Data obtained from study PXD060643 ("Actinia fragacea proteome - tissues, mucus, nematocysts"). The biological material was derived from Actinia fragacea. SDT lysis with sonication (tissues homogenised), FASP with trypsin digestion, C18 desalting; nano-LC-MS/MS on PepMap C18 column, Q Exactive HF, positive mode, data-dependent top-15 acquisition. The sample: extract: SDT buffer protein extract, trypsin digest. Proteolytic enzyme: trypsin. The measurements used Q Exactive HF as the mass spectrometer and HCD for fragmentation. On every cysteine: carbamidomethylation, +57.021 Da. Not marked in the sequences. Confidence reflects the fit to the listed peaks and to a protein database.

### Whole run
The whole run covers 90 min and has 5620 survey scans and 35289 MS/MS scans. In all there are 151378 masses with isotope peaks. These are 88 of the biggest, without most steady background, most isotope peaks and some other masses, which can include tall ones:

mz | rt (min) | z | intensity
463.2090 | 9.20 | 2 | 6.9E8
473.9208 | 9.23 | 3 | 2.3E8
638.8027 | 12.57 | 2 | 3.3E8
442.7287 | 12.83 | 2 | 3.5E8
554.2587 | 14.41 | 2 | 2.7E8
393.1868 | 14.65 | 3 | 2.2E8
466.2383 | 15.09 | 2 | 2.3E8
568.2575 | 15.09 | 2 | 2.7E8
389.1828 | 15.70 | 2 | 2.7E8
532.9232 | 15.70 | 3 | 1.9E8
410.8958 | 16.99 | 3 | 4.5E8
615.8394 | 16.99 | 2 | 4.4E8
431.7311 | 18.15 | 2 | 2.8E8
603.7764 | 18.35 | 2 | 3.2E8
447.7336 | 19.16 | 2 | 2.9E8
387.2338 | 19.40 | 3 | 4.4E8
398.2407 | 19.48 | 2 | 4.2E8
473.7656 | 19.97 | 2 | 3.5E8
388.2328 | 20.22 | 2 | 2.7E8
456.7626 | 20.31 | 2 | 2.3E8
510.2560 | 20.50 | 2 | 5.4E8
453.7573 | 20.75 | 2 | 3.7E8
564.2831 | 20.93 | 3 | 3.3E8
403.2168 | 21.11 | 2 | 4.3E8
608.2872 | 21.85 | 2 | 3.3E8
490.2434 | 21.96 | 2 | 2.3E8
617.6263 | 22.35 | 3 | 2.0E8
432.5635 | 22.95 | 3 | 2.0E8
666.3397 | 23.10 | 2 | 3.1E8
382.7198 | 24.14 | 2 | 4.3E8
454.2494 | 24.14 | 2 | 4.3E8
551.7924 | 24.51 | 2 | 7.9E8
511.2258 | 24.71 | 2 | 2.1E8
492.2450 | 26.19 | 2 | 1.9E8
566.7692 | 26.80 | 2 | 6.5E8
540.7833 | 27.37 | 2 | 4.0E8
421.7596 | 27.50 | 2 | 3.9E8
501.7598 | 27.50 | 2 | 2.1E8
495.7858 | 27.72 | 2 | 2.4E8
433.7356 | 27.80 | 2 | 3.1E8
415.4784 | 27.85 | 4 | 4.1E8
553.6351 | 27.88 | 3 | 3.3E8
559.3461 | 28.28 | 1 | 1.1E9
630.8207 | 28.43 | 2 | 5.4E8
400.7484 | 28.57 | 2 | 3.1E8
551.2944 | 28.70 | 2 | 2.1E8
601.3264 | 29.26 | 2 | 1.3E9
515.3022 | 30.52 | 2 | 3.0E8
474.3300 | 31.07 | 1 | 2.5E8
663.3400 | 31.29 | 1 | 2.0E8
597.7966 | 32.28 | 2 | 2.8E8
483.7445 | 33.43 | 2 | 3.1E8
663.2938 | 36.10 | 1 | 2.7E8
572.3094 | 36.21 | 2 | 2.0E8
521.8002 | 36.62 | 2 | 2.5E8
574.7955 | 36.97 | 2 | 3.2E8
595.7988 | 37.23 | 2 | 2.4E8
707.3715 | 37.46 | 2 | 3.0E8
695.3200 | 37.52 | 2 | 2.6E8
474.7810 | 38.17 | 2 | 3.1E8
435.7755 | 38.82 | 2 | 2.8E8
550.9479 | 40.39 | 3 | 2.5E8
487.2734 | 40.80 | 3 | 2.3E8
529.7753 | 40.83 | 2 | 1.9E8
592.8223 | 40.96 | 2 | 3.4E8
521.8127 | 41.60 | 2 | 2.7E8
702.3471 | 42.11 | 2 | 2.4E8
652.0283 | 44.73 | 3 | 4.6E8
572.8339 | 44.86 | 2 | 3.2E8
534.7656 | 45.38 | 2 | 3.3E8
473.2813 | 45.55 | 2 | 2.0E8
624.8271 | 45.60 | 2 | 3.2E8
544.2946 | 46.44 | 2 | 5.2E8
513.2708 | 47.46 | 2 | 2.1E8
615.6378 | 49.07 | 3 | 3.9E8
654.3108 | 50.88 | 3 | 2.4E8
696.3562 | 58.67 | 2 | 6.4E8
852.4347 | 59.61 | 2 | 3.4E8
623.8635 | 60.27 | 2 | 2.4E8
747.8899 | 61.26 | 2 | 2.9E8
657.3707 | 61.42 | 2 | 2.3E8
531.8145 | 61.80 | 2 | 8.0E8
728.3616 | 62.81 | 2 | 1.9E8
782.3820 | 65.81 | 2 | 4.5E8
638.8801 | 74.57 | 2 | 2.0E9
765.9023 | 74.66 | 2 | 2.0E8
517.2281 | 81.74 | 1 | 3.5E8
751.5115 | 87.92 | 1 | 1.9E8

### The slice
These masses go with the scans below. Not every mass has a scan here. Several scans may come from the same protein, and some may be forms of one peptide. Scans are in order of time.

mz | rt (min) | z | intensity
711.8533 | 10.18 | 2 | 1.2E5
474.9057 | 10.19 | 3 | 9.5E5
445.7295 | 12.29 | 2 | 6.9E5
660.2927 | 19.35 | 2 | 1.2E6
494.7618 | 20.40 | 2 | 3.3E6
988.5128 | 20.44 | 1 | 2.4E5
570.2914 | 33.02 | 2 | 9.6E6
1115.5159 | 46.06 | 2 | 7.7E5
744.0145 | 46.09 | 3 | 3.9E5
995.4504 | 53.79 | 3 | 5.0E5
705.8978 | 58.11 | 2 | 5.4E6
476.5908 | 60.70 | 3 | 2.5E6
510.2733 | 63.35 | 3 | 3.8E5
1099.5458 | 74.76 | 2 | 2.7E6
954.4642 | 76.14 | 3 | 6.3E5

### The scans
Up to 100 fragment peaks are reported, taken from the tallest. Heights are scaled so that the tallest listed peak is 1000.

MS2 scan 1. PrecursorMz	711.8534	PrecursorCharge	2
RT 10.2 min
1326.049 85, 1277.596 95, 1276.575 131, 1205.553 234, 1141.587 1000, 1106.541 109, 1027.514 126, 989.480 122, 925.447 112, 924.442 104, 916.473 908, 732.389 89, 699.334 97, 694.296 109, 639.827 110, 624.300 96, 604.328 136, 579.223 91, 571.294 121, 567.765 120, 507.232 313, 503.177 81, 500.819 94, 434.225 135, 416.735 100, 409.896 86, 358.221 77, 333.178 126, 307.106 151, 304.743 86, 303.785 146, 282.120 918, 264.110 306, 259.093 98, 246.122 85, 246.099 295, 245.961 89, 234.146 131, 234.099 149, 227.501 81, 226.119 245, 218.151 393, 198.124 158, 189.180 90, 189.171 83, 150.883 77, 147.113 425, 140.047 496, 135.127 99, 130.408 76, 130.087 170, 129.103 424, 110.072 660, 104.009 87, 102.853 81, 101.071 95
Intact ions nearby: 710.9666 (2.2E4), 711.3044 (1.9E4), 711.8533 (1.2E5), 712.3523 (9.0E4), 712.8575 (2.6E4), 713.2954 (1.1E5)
Suggested sequence: GSHPQPSQGITDAK
Confidence in the match: very high
Alternative assignments: n/a
From: Pancreatic secretory granule membrane major glycoprotein GP2-like (LOC116300795, A0A6P8IFQ9, Actinia tenebrosa)
Ion assignments: 1141.587 y_11+ | 282.120 b_3+ | 916.473 y_9+ | 110.072 H immonium | 147.113 y_1+ | 129.103 y_1-H2O+ | 218.151 y_2+ | 507.232 b_5+ | 264.110 b_3-H2O+ | 226.119 internal PQ | 1205.553 b_12+ | 130.087 y_1-NH3+ | 198.124 internal PQ-CO | 604.328 y_6+ | 434.225 y_4+ | 1027.514 y_10-NH3+ | 333.178 y_3+ | 989.480 b_10+ | 571.294 y_11++ | 639.827 y_12++ | 101.071 Q immonium | 732.389 y_7+

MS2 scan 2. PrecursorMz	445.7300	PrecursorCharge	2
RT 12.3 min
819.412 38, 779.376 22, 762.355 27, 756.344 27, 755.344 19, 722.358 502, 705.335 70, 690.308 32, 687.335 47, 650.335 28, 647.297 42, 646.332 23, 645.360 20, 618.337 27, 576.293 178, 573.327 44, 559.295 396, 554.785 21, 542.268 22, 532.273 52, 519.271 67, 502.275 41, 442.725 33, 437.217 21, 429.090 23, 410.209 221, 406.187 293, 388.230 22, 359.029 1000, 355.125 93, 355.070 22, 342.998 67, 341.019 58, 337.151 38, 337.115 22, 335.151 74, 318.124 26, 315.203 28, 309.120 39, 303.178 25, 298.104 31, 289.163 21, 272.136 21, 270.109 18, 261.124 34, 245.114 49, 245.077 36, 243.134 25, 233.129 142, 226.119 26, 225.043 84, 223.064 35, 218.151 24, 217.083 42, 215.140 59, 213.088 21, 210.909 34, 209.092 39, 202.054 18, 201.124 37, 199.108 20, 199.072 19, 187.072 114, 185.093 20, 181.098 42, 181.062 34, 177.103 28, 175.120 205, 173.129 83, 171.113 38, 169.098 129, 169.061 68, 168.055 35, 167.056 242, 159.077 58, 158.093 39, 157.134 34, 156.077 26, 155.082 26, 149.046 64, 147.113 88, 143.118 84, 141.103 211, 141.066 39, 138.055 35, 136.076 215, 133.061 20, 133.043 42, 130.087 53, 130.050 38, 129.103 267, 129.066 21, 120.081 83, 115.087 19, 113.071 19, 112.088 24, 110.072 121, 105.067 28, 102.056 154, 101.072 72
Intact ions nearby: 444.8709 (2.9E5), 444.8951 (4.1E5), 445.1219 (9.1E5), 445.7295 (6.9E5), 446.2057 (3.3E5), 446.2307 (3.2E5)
Suggested sequence: APYGNVNR
Confidence in the match: very high
Alternative assignments: n/a
From: Elongation factor 1-gamma (LOC116295945, A0A6P8HTP2, Actinia tenebrosa)
Ion assignments: 722.358 y_6+ | 559.295 y_5+ | 410.209 y_7++ | 136.076 Y immonium | 141.103 a_2+ | 175.120 y_1+ | 169.098 b_2+ | 705.335 y_6-NH3+ | 502.275 y_4+ | 158.093 y_1-NH3+ | 819.412 y_7+ | 112.088 R-NH3 immonium | 542.268 y_5-NH3+ | 388.230 y_3+ | 272.136 y_2-NH3+ | 289.163 y_2+ | 437.217 precursor-NH3++

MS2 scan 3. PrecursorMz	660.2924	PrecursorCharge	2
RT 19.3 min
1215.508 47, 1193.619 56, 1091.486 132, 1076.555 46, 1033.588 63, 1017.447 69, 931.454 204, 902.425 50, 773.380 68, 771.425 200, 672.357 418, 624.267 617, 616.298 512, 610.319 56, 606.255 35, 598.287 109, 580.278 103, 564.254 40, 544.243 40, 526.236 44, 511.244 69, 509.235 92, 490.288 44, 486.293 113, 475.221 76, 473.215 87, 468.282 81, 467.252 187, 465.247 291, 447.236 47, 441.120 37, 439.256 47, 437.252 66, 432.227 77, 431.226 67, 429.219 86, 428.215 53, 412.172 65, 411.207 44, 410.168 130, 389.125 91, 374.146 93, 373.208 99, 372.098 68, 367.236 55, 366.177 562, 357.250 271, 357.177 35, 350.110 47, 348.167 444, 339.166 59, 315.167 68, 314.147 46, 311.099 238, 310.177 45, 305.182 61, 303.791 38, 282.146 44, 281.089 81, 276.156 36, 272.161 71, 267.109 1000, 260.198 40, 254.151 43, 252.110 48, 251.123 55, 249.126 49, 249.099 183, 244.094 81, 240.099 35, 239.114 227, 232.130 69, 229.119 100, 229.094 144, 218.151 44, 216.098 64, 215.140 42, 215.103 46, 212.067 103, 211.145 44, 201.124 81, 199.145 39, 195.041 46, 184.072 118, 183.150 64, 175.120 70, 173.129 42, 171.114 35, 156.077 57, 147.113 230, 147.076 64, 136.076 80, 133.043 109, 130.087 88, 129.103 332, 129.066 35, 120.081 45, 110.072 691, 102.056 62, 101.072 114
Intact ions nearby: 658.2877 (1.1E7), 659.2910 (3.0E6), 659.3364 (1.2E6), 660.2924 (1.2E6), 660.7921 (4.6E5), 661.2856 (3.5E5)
Suggested sequence: NNCCVGEEPIK
Confidence in the match: very high
Alternative assignments: n/a
From: Pancreatic secretory granule membrane major glycoprotein GP2-like (LOC116300795, A0A6P8IFQ9, Actinia tenebrosa)
Ion assignments: 672.357 y_6+ | 129.103 y_1-H2O+ | 357.250 y_3+ | 147.113 y_1+ | 931.454 y_8+ | 771.425 y_7+ | 229.094 b_2+ | 1091.486 y_9+ | 486.293 y_4+ | 133.043 C(cam) immonium | 212.067 b_2-NH3+ | 389.125 b_3+ | 130.087 y_1-NH3+ | 468.282 y_4-H2O+ | 372.098 b_3-NH3+ | 102.056 E immonium | 260.198 y_2+

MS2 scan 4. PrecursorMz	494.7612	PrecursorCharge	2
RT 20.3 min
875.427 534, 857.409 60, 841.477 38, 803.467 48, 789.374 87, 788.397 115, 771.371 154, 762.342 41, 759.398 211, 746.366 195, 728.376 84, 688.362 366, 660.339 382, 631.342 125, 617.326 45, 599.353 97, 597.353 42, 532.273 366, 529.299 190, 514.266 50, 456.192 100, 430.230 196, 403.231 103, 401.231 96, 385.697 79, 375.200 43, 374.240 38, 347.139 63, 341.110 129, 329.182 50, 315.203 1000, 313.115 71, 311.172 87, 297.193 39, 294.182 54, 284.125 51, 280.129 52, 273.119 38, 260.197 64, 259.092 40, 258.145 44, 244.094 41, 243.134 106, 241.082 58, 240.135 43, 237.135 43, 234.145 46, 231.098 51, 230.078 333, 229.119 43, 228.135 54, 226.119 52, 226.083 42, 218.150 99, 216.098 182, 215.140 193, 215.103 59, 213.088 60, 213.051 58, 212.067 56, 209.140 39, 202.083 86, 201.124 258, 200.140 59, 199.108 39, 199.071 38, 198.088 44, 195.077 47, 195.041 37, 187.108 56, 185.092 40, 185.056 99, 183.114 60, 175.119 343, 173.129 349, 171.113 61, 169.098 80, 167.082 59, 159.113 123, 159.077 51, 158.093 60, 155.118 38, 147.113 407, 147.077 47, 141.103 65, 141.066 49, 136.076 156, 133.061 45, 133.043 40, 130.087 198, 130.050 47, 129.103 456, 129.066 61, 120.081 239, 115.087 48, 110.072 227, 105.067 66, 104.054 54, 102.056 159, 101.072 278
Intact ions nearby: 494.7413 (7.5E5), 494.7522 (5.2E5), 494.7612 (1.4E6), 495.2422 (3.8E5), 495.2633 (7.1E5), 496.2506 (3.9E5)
Suggested sequence: ISQMVDPAK
Confidence in the match: very high
Alternative assignments: n/a
From: Uncharacterized protein LOC116296565 (LOC116296565, A0A6P8I637, Actinia tenebrosa)
Ion assignments: 315.203 y_3+ | 875.427 y_8+ | 129.103 y_1-H2O+ | 147.113 y_1+ | 660.339 y_6+ | 173.129 a_2+ | 101.072 Q immonium | 201.124 b_2+ | 130.087 y_1-NH3+ | 430.230 y_4+ | 529.299 y_5+ | 771.371 b_7+ | 788.397 y_7+ | 218.150 y_2+ | 311.172 b_3-H2O+ | 385.697 y_7-H2O++ | 347.139 internal SQM | 183.114 b_2-H2O+ | 200.140 y_2-H2O+ | 104.054 M immonium | 284.125 internal DPA | 329.182 b_3+ | 297.193 y_3-H2O+

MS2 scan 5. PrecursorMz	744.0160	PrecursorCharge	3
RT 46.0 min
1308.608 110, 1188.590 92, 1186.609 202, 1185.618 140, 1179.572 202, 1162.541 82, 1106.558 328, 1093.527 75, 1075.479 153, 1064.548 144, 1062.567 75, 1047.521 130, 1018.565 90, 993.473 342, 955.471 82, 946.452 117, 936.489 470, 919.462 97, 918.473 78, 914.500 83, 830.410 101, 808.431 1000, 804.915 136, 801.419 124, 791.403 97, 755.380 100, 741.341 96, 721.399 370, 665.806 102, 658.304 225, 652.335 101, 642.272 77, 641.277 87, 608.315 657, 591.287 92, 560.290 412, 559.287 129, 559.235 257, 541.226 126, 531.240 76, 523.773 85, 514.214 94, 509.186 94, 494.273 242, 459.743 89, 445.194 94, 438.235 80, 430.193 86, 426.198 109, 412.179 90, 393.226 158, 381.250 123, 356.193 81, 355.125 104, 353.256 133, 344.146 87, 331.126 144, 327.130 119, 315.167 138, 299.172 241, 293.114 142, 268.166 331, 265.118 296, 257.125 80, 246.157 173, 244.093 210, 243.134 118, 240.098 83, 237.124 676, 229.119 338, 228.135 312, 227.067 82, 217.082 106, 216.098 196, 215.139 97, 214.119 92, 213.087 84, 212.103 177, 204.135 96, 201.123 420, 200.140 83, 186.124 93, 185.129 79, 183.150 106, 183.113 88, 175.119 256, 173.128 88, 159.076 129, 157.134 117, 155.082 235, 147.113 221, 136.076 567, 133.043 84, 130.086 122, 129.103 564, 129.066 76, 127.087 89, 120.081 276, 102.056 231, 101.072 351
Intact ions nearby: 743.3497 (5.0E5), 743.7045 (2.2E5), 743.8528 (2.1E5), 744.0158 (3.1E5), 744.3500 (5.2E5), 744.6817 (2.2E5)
Suggested sequence: VEDTNVTYEDQQSINTFAR
Confidence in the match: very high
Alternative assignments: n/a
From: Prefoldin subunit 4 (LOC116289856, A0A6P8HBZ4, Actinia tenebrosa)
Ion assignments: 808.431 y_7+ | 608.315 y_5+ | 136.076 Y immonium | 936.489 y_8+ | 201.123 a_2+ | 721.399 y_6+ | 101.072 Q immonium | 229.119 b_2+ | 120.081 F immonium | 559.235 b_5+ | 175.119 y_1+ | 494.273 y_4+ | 102.056 E immonium | 658.304 b_6+ | 1179.572 y_10+ | 246.157 y_2+ | 393.226 y_3+ | 331.126 internal DTN | 1064.548 y_9+ | 315.167 internal TNV | 1047.521 y_9-NH3+ | 541.226 b_5-H2O+ | 1308.608 y_11+ | 919.462 y_8-NH3+ | 791.403 y_7-NH3+ | 741.341 b_7-H2O+ | 509.186 internal TYED | 445.194 b_4+ | 591.287 y_5-NH3+ | 459.743 y_8-H2O++ | 641.277 b_6-NH3+ | 344.146 b_3+ | 430.193 internal DTNV | 523.773 y_9-H2O++ | 1162.541 y_10-NH3+ | 918.473 y_8-H2O+ | 531.240 a_5+
Probably co-isolated: GPLIIYNQDQGIR (2+), giving 155.082 b_2+ | 268.166 b_3+ | 381.250 b_4+ | 830.410 y_7+ | 993.473 y_8+ | 1106.558 y_9+

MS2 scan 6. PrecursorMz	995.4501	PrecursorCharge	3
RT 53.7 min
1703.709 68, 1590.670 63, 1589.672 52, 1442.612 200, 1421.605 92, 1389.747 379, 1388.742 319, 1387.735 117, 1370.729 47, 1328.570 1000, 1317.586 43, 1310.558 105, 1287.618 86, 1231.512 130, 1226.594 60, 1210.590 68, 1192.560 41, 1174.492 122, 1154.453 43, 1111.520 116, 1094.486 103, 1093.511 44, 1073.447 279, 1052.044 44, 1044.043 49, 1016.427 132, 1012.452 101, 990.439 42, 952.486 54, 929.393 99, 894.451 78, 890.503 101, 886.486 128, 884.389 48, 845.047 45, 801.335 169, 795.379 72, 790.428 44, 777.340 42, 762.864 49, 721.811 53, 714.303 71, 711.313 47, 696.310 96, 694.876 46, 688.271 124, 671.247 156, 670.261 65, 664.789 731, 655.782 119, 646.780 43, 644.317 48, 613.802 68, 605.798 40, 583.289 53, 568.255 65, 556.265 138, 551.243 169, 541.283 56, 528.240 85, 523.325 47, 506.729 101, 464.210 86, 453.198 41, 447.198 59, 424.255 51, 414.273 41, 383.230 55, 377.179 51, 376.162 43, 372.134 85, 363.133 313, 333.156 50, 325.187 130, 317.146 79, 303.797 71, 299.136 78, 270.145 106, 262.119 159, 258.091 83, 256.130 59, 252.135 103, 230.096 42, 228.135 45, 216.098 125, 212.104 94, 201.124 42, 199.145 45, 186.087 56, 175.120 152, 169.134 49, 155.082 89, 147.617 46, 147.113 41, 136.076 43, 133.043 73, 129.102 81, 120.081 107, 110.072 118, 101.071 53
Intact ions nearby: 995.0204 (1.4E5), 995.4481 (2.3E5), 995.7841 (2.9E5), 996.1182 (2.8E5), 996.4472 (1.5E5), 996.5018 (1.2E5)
Suggested sequence: QSTPNCPVQVVANFNPGTGSQSYSSSDR
Confidence in the match: high
Alternative assignments: n/a
From: Uncharacterized protein LOC116296565 (LOC116296565, A0A6P8I637, Actinia tenebrosa)
Ion assignments: 1328.570 y_13+ | 664.789 y_13++ | 1073.447 y_10+ | 1442.612 y_14+ | 801.335 y_7+ | 551.243 y_5+ | 262.119 internal NF | 671.247 b_6-NH3+ | 175.120 y_1+ | 1016.427 y_9+ | 1231.512 y_12+ | 325.187 internal PVQ | 216.098 b_2+ | 688.271 b_6+ | 1174.492 y_11+ | 655.782 y_13-H2O++ | 1111.520 b_10+ | 120.081 F immonium | 1310.558 y_13-H2O+ | 1094.486 b_10-NH3+ | 1012.452 b_9+ | 929.393 y_8+ | 696.310 internal PNCPVQ | 212.104 internal PN | 155.082 internal PG | 464.210 y_4+ | 372.134 internal PNC | 528.240 b_5+ | 258.091 internal CP | 317.146 b_3+ | 299.136 b_3-H2O+ | 133.043 C(cam) immonium | 714.303 y_6+ | 1210.590 b_11+ | 1703.709 y_16+ | 568.255 internal PNCPV | 670.261 b_6-H2O+ | 1590.670 y_15+ isotope | 256.130 internal PGT | 447.198 internal ANFN | 186.087 internal AN | 101.071 a_1+ | 721.811 y_14++ | 1589.672 y_15+ | 377.179 y_3+ | 424.255 internal PVQV | 333.156 internal ANF | 884.389 b_8+ | 523.325 internal PVQVV | 199.145 internal VV | 228.135 internal VQ | 1093.511 b_10-H2O+ | 376.162 internal NFN | 136.076 Y immonium | 230.096 internal CP-CO

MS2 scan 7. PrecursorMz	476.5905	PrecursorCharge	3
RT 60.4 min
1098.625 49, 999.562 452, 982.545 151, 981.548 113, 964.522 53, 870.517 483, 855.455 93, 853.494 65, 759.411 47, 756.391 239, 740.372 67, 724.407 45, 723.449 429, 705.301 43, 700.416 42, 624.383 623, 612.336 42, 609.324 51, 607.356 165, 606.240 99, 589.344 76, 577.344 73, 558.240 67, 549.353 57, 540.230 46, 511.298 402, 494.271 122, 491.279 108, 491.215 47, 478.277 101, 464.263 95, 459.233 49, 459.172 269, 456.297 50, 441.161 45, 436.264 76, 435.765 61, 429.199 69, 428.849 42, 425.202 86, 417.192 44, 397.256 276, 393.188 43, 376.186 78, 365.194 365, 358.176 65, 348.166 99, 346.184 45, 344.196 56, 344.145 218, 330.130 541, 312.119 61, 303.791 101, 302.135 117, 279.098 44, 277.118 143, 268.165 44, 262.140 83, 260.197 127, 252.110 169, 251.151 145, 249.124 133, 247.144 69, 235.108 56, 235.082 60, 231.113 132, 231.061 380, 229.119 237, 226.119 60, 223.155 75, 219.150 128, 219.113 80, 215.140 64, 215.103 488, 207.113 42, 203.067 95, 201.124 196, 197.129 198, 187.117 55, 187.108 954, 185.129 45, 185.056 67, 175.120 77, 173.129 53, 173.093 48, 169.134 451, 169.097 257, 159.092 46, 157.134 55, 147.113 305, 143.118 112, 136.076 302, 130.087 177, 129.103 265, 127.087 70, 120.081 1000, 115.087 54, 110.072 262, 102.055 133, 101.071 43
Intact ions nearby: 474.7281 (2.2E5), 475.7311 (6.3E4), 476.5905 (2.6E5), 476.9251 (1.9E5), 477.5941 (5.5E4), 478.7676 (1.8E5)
Suggested sequence: VDDVEFVINHLK
Confidence in the match: very high
Alternative assignments: n/a
From: Uncharacterized protein LOC116296565 (LOC116296565, A0A6P8I637, Actinia tenebrosa)
Ion assignments: 120.081 F immonium | 187.108 a_2+ | 624.383 y_5+ | 330.130 b_3+ | 215.103 b_2+ | 870.517 y_7+ | 999.562 y_8+ | 723.449 y_6+ | 511.298 y_4+ | 231.061 internal DD | 365.194 internal INH | 147.113 y_1+ | 397.256 y_3+ | 459.172 internal DDVE | 129.103 y_1-H2O+ | 110.072 H immonium | 229.119 internal VE | 344.145 internal DVE | 201.124 internal VE-CO | 130.087 y_1-NH3+ | 252.110 internal NH | 607.356 y_5-NH3+ | 982.545 y_8-NH3+ | 251.151 internal HL | 277.118 internal EF | 102.055 E immonium | 249.124 internal EF-CO | 219.150 internal FV-CO | 260.197 y_2+ | 494.271 y_4-NH3+ | 302.135 a_3+ | 981.548 y_8-H2O+ | 491.279 y_8-H2O++ | 478.277 internal INHL | 464.263 internal VINH | 203.067 internal DD-CO | 376.186 internal VEF | 223.155 internal HL-CO | 247.144 internal FV | 429.199 b_4+ | 558.240 b_5+ | 853.494 y_7-NH3+ | 358.176 internal VEF-H2O | 435.765 y_7++ | 312.119 b_3-H2O+ | 1098.625 y_9+ | 491.215 internal DVEF | 540.230 b_5-H2O+

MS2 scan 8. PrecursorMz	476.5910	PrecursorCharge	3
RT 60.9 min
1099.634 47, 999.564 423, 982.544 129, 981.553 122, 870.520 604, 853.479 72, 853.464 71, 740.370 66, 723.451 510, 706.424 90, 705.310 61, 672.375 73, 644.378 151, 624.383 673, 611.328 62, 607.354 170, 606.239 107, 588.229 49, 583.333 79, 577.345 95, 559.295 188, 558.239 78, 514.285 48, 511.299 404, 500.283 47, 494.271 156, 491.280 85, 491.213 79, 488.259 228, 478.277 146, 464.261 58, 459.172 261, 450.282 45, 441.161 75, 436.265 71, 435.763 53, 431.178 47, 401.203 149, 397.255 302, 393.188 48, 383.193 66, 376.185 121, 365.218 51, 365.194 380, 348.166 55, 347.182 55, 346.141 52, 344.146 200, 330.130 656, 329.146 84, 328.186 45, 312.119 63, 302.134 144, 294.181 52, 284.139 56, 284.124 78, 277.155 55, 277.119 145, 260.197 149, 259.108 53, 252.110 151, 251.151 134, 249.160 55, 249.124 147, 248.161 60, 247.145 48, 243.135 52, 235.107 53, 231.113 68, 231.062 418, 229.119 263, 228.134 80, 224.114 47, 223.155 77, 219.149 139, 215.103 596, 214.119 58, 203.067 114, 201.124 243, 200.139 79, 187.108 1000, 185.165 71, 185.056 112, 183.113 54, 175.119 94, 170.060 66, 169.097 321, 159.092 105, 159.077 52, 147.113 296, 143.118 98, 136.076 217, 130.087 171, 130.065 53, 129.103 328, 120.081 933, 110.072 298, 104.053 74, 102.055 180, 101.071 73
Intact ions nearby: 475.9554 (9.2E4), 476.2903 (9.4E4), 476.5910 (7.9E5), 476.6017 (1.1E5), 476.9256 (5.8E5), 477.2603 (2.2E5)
Same precursor as scan 7. Shared peaks include scan 7's y_2+, y_3+, y_4+, y_5+, y_6+, y_7+, y_7++ and y_8+.
Suggested sequence: VDDVEFVINHLK
Confidence in the match: very high
Alternative assignments: n/a
From: Uncharacterized protein LOC116296565 (LOC116296565, A0A6P8I637, Actinia tenebrosa)
Ion assignments: 187.108 a_2+ | 120.081 F immonium | 624.383 y_5+ | 330.130 b_3+ | 870.520 y_7+ | 215.103 b_2+ | 723.451 y_6+ | 999.564 y_8+ | 231.062 internal DD | 511.299 y_4+ | 365.194 internal INH | 129.103 y_1-H2O+ | 397.255 y_3+ | 110.072 H immonium | 147.113 y_1+ | 229.119 internal VE | 459.172 internal DDVE | 201.124 internal VE-CO | 344.146 internal DVE | 102.055 E immonium | 130.087 y_1-NH3+ | 607.354 y_5-NH3+ | 494.271 y_4-NH3+ | 252.110 internal NH | 260.197 y_2+ | 249.124 internal EF-CO | 478.277 internal INHL | 277.119 internal EF | 302.134 a_3+ | 219.149 internal FV-CO | 251.151 internal HL | 982.544 y_8-NH3+ | 981.553 y_8-H2O+ | 376.185 internal VEF | 203.067 internal DD-CO | 706.424 y_6-NH3+ | 491.280 y_8-H2O++ | 228.134 internal IN | 491.213 internal DVEF | 200.139 internal IN-CO | 558.239 b_5+ | 223.155 internal HL-CO | 312.119 b_3-H2O+ | 705.310 b_6+ | 464.261 internal VINH | 259.108 internal EF-H2O | 435.763 y_7++ | 247.145 internal FV | 500.283 y_8++ | 224.114 internal NH-CO

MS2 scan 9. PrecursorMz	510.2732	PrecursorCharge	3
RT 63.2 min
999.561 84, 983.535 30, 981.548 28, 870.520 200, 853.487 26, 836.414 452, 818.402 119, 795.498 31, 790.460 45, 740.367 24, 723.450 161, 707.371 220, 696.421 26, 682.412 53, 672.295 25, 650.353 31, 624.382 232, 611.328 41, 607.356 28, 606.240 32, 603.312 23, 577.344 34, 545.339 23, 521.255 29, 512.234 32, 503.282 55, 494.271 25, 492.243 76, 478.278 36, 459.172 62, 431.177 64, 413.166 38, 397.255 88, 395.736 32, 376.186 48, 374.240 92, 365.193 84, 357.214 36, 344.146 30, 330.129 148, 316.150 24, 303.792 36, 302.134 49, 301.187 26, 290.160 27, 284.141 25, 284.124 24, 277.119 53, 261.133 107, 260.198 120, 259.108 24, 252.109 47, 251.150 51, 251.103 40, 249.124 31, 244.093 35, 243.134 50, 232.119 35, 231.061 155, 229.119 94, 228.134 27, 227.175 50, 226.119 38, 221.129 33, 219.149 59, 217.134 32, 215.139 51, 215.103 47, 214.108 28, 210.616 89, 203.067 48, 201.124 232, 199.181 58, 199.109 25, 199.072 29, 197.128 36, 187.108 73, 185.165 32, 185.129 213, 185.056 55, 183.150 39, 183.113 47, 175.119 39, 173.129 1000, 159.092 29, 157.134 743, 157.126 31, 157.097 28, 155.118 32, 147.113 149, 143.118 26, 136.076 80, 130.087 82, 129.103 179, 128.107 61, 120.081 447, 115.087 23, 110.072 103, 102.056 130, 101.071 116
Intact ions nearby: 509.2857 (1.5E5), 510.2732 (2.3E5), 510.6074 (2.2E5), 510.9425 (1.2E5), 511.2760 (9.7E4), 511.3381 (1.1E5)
Relative to scan 8, this peptide measures about 101.05 Da heavier. Shared peaks include that scan's y_1+, y_2+, y_3+, y_5+, y_6+, y_7+ and y_8+. Shifted by that mass: scan 8's b_2+ to 316.150 (b_3+ here), b_3+ to 431.177 (b_4+ here).
Suggested sequence: TVDDVEFVINHLK
Confidence in the match: very high
Alternative assignments: n/a
From: Uncharacterized protein LOC116296565 (LOC116296565, A0A6P8I637, Actinia tenebrosa)
Ion assignments: 173.129 a_2+ | 120.081 F immonium | 624.382 y_5+ | 201.124 b_2+ | 870.520 y_7+ | 129.103 y_1-H2O+ | 723.450 y_6+ | 147.113 y_1+ | 330.129 internal VDD | 102.056 E immonium | 260.198 y_2+ | 110.072 H immonium | 397.255 y_3+ | 365.193 internal INH | 999.561 y_8+ | 130.087 y_1-NH3+ | 431.177 b_4+ | 459.172 internal DDVE | 376.186 internal VEF | 183.113 b_2-H2O+ | 413.166 b_4-H2O+ | 478.278 internal INHL | 512.234 b_5-H2O+ | 344.146 internal DVE | 607.356 y_5-NH3+ | 981.548 y_8-H2O+ | 853.487 y_7-NH3+ | 494.271 y_4-NH3+ | 316.150 b_3+

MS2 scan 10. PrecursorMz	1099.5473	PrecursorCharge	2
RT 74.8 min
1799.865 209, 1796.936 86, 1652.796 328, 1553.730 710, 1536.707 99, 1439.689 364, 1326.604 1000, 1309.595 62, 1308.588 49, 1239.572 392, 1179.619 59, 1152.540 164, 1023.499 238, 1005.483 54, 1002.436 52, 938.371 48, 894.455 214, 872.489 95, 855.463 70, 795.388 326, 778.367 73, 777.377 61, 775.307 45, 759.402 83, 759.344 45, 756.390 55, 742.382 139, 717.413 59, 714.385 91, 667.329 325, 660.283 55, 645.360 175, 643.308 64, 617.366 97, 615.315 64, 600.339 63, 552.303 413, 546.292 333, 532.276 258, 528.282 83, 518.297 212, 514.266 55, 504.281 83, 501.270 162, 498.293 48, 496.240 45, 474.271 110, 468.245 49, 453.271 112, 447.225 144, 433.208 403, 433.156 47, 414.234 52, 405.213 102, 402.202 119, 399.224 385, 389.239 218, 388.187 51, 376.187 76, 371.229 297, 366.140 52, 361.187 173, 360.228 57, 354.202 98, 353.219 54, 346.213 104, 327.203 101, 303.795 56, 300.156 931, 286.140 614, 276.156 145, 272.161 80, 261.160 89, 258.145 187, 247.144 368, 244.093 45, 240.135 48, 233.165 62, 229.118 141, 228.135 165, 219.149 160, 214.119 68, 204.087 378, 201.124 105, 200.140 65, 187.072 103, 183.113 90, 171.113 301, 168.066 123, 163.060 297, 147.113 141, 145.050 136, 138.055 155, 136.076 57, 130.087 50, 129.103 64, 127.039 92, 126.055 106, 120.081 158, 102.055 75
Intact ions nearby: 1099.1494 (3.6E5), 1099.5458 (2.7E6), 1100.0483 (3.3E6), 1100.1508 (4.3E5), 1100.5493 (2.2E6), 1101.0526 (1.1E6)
Suggested sequence: IGEVFVNLSSEEVQDYLEK
Confidence in the match: very high
Alternative assignments: n/a
From: Prefoldin subunit 4 (LOC116289856, A0A6P8HBZ4, Actinia tenebrosa)
Ion assignments: 1326.604 y_11+ | 300.156 b_3+ | 1553.730 y_13+ | 286.140 internal GEV | 552.303 y_4+ | 433.208 internal GEVF | 1239.572 y_10+ | 399.224 b_4+ | 247.144 internal VF | 1439.689 y_12+ | 546.292 b_5+ | 1652.796 y_14+ | 795.388 y_6+ | 667.329 y_5+ | 171.113 b_2+ | 371.229 y_3-H2O+ | 1023.499 y_8+ | 389.239 y_3+ | 894.455 y_7+ | 518.297 a_5+ | 1799.865 y_15+ | 258.145 y_2-H2O+ | 645.360 b_6+ | 361.187 internal FVN | 228.135 internal NL | 1152.540 y_9+ | 219.149 internal VF-CO | 120.081 F immonium | 276.156 y_2+ | 147.113 y_1+ | 229.118 internal EV | 742.382 b_7-NH3+ | 474.271 internal FVNL | 201.124 internal LS | 346.213 internal VFV | 187.072 internal GE | 327.203 internal VNL | 1536.707 y_13-NH3+ | 617.366 a_6+ | 872.489 b_8+ | 183.113 internal LS-H2O | 759.402 b_7+ | 528.282 b_5-H2O+ | 272.161 a_3+ | 376.187 internal EVF | 102.055 E immonium | 778.367 y_6-NH3+ | 855.463 b_8-NH3+ | 214.119 internal VN | 200.140 internal NL-CO | 129.103 y_1-H2O+ | 1309.595 y_11-H2O+ isotope | 777.377 y_13++ | 136.076 Y immonium | 1005.483 y_8-H2O+ | 414.234 internal VNLS | 130.087 y_1-NH3+ | 1308.588 y_11-H2O+ | 433.156 internal SSEE | 244.093 internal QD

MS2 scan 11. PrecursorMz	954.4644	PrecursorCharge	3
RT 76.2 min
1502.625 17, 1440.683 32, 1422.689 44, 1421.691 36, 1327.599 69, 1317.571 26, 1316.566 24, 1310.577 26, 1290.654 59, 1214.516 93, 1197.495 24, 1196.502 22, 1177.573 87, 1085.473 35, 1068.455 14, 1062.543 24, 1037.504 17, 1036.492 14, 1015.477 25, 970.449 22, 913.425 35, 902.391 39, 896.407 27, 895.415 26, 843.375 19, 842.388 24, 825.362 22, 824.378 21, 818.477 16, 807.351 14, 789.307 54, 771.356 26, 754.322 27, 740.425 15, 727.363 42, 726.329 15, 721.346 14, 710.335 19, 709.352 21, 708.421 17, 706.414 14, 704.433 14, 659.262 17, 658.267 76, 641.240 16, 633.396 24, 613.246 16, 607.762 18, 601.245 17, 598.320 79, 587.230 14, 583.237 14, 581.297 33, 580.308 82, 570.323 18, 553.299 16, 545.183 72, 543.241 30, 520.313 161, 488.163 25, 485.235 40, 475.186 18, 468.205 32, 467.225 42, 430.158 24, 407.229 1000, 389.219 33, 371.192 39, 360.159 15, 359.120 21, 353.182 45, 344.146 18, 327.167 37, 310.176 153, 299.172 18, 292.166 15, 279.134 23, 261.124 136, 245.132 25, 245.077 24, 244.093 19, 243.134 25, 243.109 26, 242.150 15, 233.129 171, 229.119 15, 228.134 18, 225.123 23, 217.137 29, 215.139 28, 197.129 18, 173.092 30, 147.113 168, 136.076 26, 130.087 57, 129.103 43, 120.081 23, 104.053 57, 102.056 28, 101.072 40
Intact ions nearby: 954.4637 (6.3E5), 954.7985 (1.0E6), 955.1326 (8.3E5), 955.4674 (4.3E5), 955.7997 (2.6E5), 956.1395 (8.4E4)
Suggested sequence: ELQNLEDAGDELLMLDDENALIPYK
Confidence in the match: very high
Alternative assignments: n/a
From: Prefoldin subunit 4 (LOC116289856, A0A6P8HBZ4, Actinia tenebrosa)
Ion assignments: 407.229 y_3+ | 233.129 internal PY-CO | 147.113 y_1+ | 520.313 y_4+ | 310.176 y_2+ | 261.124 internal PY | 1214.516 b_11+ | 1177.573 y_10+ | 580.308 b_5-H2O+ | 598.320 b_5+ | 1327.599 b_12+ | 1290.654 y_11+ | 104.053 M immonium | 130.087 y_1-NH3+ | 353.182 b_3-H2O+ | 1422.689 y_12+ isotope | 129.103 y_1-H2O+ | 727.363 b_6+ | 467.225 b_4-H2O+ | 485.235 b_4+ | 101.072 Q immonium | 371.192 b_3+ | 1421.691 y_12+ | 913.425 b_8+ | 1085.473 b_10+ | 581.297 b_5-NH3+ | 389.219 y_3-H2O+ | 468.205 b_4-NH3+ | 1440.683 b_13+ | 217.137 internal LM-CO | 102.056 a_1+ | 215.139 a_2+ | 896.407 b_8-NH3+ | 895.415 b_8-H2O+ | 136.076 Y immonium | 243.109 internal QN | 1310.577 b_12-NH3+ | 243.134 b_2+ | 245.132 internal LM | 245.077 internal ED | 842.388 b_7+ | 1197.495 b_11-NH3+ | 430.158 internal DENA | 1062.543 y_9+ | 633.396 y_5+ | 225.123 b_2-H2O+ | 825.362 b_7-NH3+ | 1196.502 b_11-H2O+ | 970.449 b_9+ | 824.378 b_7-H2O+ | 359.120 internal DEN | 709.352 b_6-H2O+ | 244.093 internal EN | 710.335 b_6-NH3+ | 299.172 internal NAL | 475.186 internal MLDD | 228.134 internal NL | 344.146 internal LDD | 570.323 a_5+ | 818.477 y_7+ | 292.166 y_2-H2O+ | 229.119 internal LD | 360.159 internal MLD | 242.150 internal LQ | 704.433 y_6+ | 1068.455 b_10-NH3+

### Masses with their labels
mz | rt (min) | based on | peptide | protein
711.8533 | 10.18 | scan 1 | GSHPQPSQGITDAK | Pancreatic secretory granule membrane major glycoprotein GP2-like (A0A6P8IFQ9)
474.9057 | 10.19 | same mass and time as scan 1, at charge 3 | GSHPQPSQGITDAK | Pancreatic secretory granule membrane major glycoprotein GP2-like (A0A6P8IFQ9)
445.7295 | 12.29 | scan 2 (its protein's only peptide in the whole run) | APYGNVNR | Elongation factor 1-gamma (A0A6P8HTP2) (rests on one peptide)
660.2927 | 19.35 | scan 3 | NNCCVGEEPIK | Pancreatic secretory granule membrane major glycoprotein GP2-like (A0A6P8IFQ9)
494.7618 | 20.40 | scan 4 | ISQMVDPAK | Uncharacterized protein LOC116296565 (A0A6P8I637)
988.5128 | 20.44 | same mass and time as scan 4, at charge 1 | ISQMVDPAK | Uncharacterized protein LOC116296565 (A0A6P8I637)
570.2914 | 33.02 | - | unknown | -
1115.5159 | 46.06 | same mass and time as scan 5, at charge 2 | VEDTNVTYEDQQSINTFAR | Prefoldin subunit 4 (A0A6P8HBZ4)
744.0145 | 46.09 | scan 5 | VEDTNVTYEDQQSINTFAR | Prefoldin subunit 4 (A0A6P8HBZ4)
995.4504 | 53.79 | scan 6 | QSTPNCPVQVVANFNPGTGSQSYSSSDR | Uncharacterized protein LOC116296565 (A0A6P8I637)
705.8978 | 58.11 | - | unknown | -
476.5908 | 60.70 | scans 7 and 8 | VDDVEFVINHLK | Uncharacterized protein LOC116296565 (A0A6P8I637)
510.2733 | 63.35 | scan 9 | TVDDVEFVINHLK | Uncharacterized protein LOC116296565 (A0A6P8I637)
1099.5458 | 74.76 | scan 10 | IGEVFVNLSSEEVQDYLEK | Prefoldin subunit 4 (A0A6P8HBZ4)
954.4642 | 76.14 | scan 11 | ELQNLEDAGDELLMLDDENALIPYK | Prefoldin subunit 4 (A0A6P8HBZ4)

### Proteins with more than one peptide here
- Scans 1 and 3: 2 peptides of Pancreatic secretory granule membrane major glycoprotein GP2-like (LOC116300795, A0A6P8IFQ9, Actinia tenebrosa). These scans cover residues 195-208 and 217-227 of its 255 residues.
- Scans 4, 6, 7, 8 and 9: 4 peptides of Uncharacterized protein LOC116296565 (LOC116296565, A0A6P8I637, Actinia tenebrosa). These scans cover residues 149-157, 224-236 and 520-547 of its 817 residues.
- Scans 5, 10 and 11: 3 peptides of Prefoldin subunit 4 (LOC116289856, A0A6P8HBZ4, Actinia tenebrosa). These scans cover residues 12-30 and 48-91 of its 136 residues.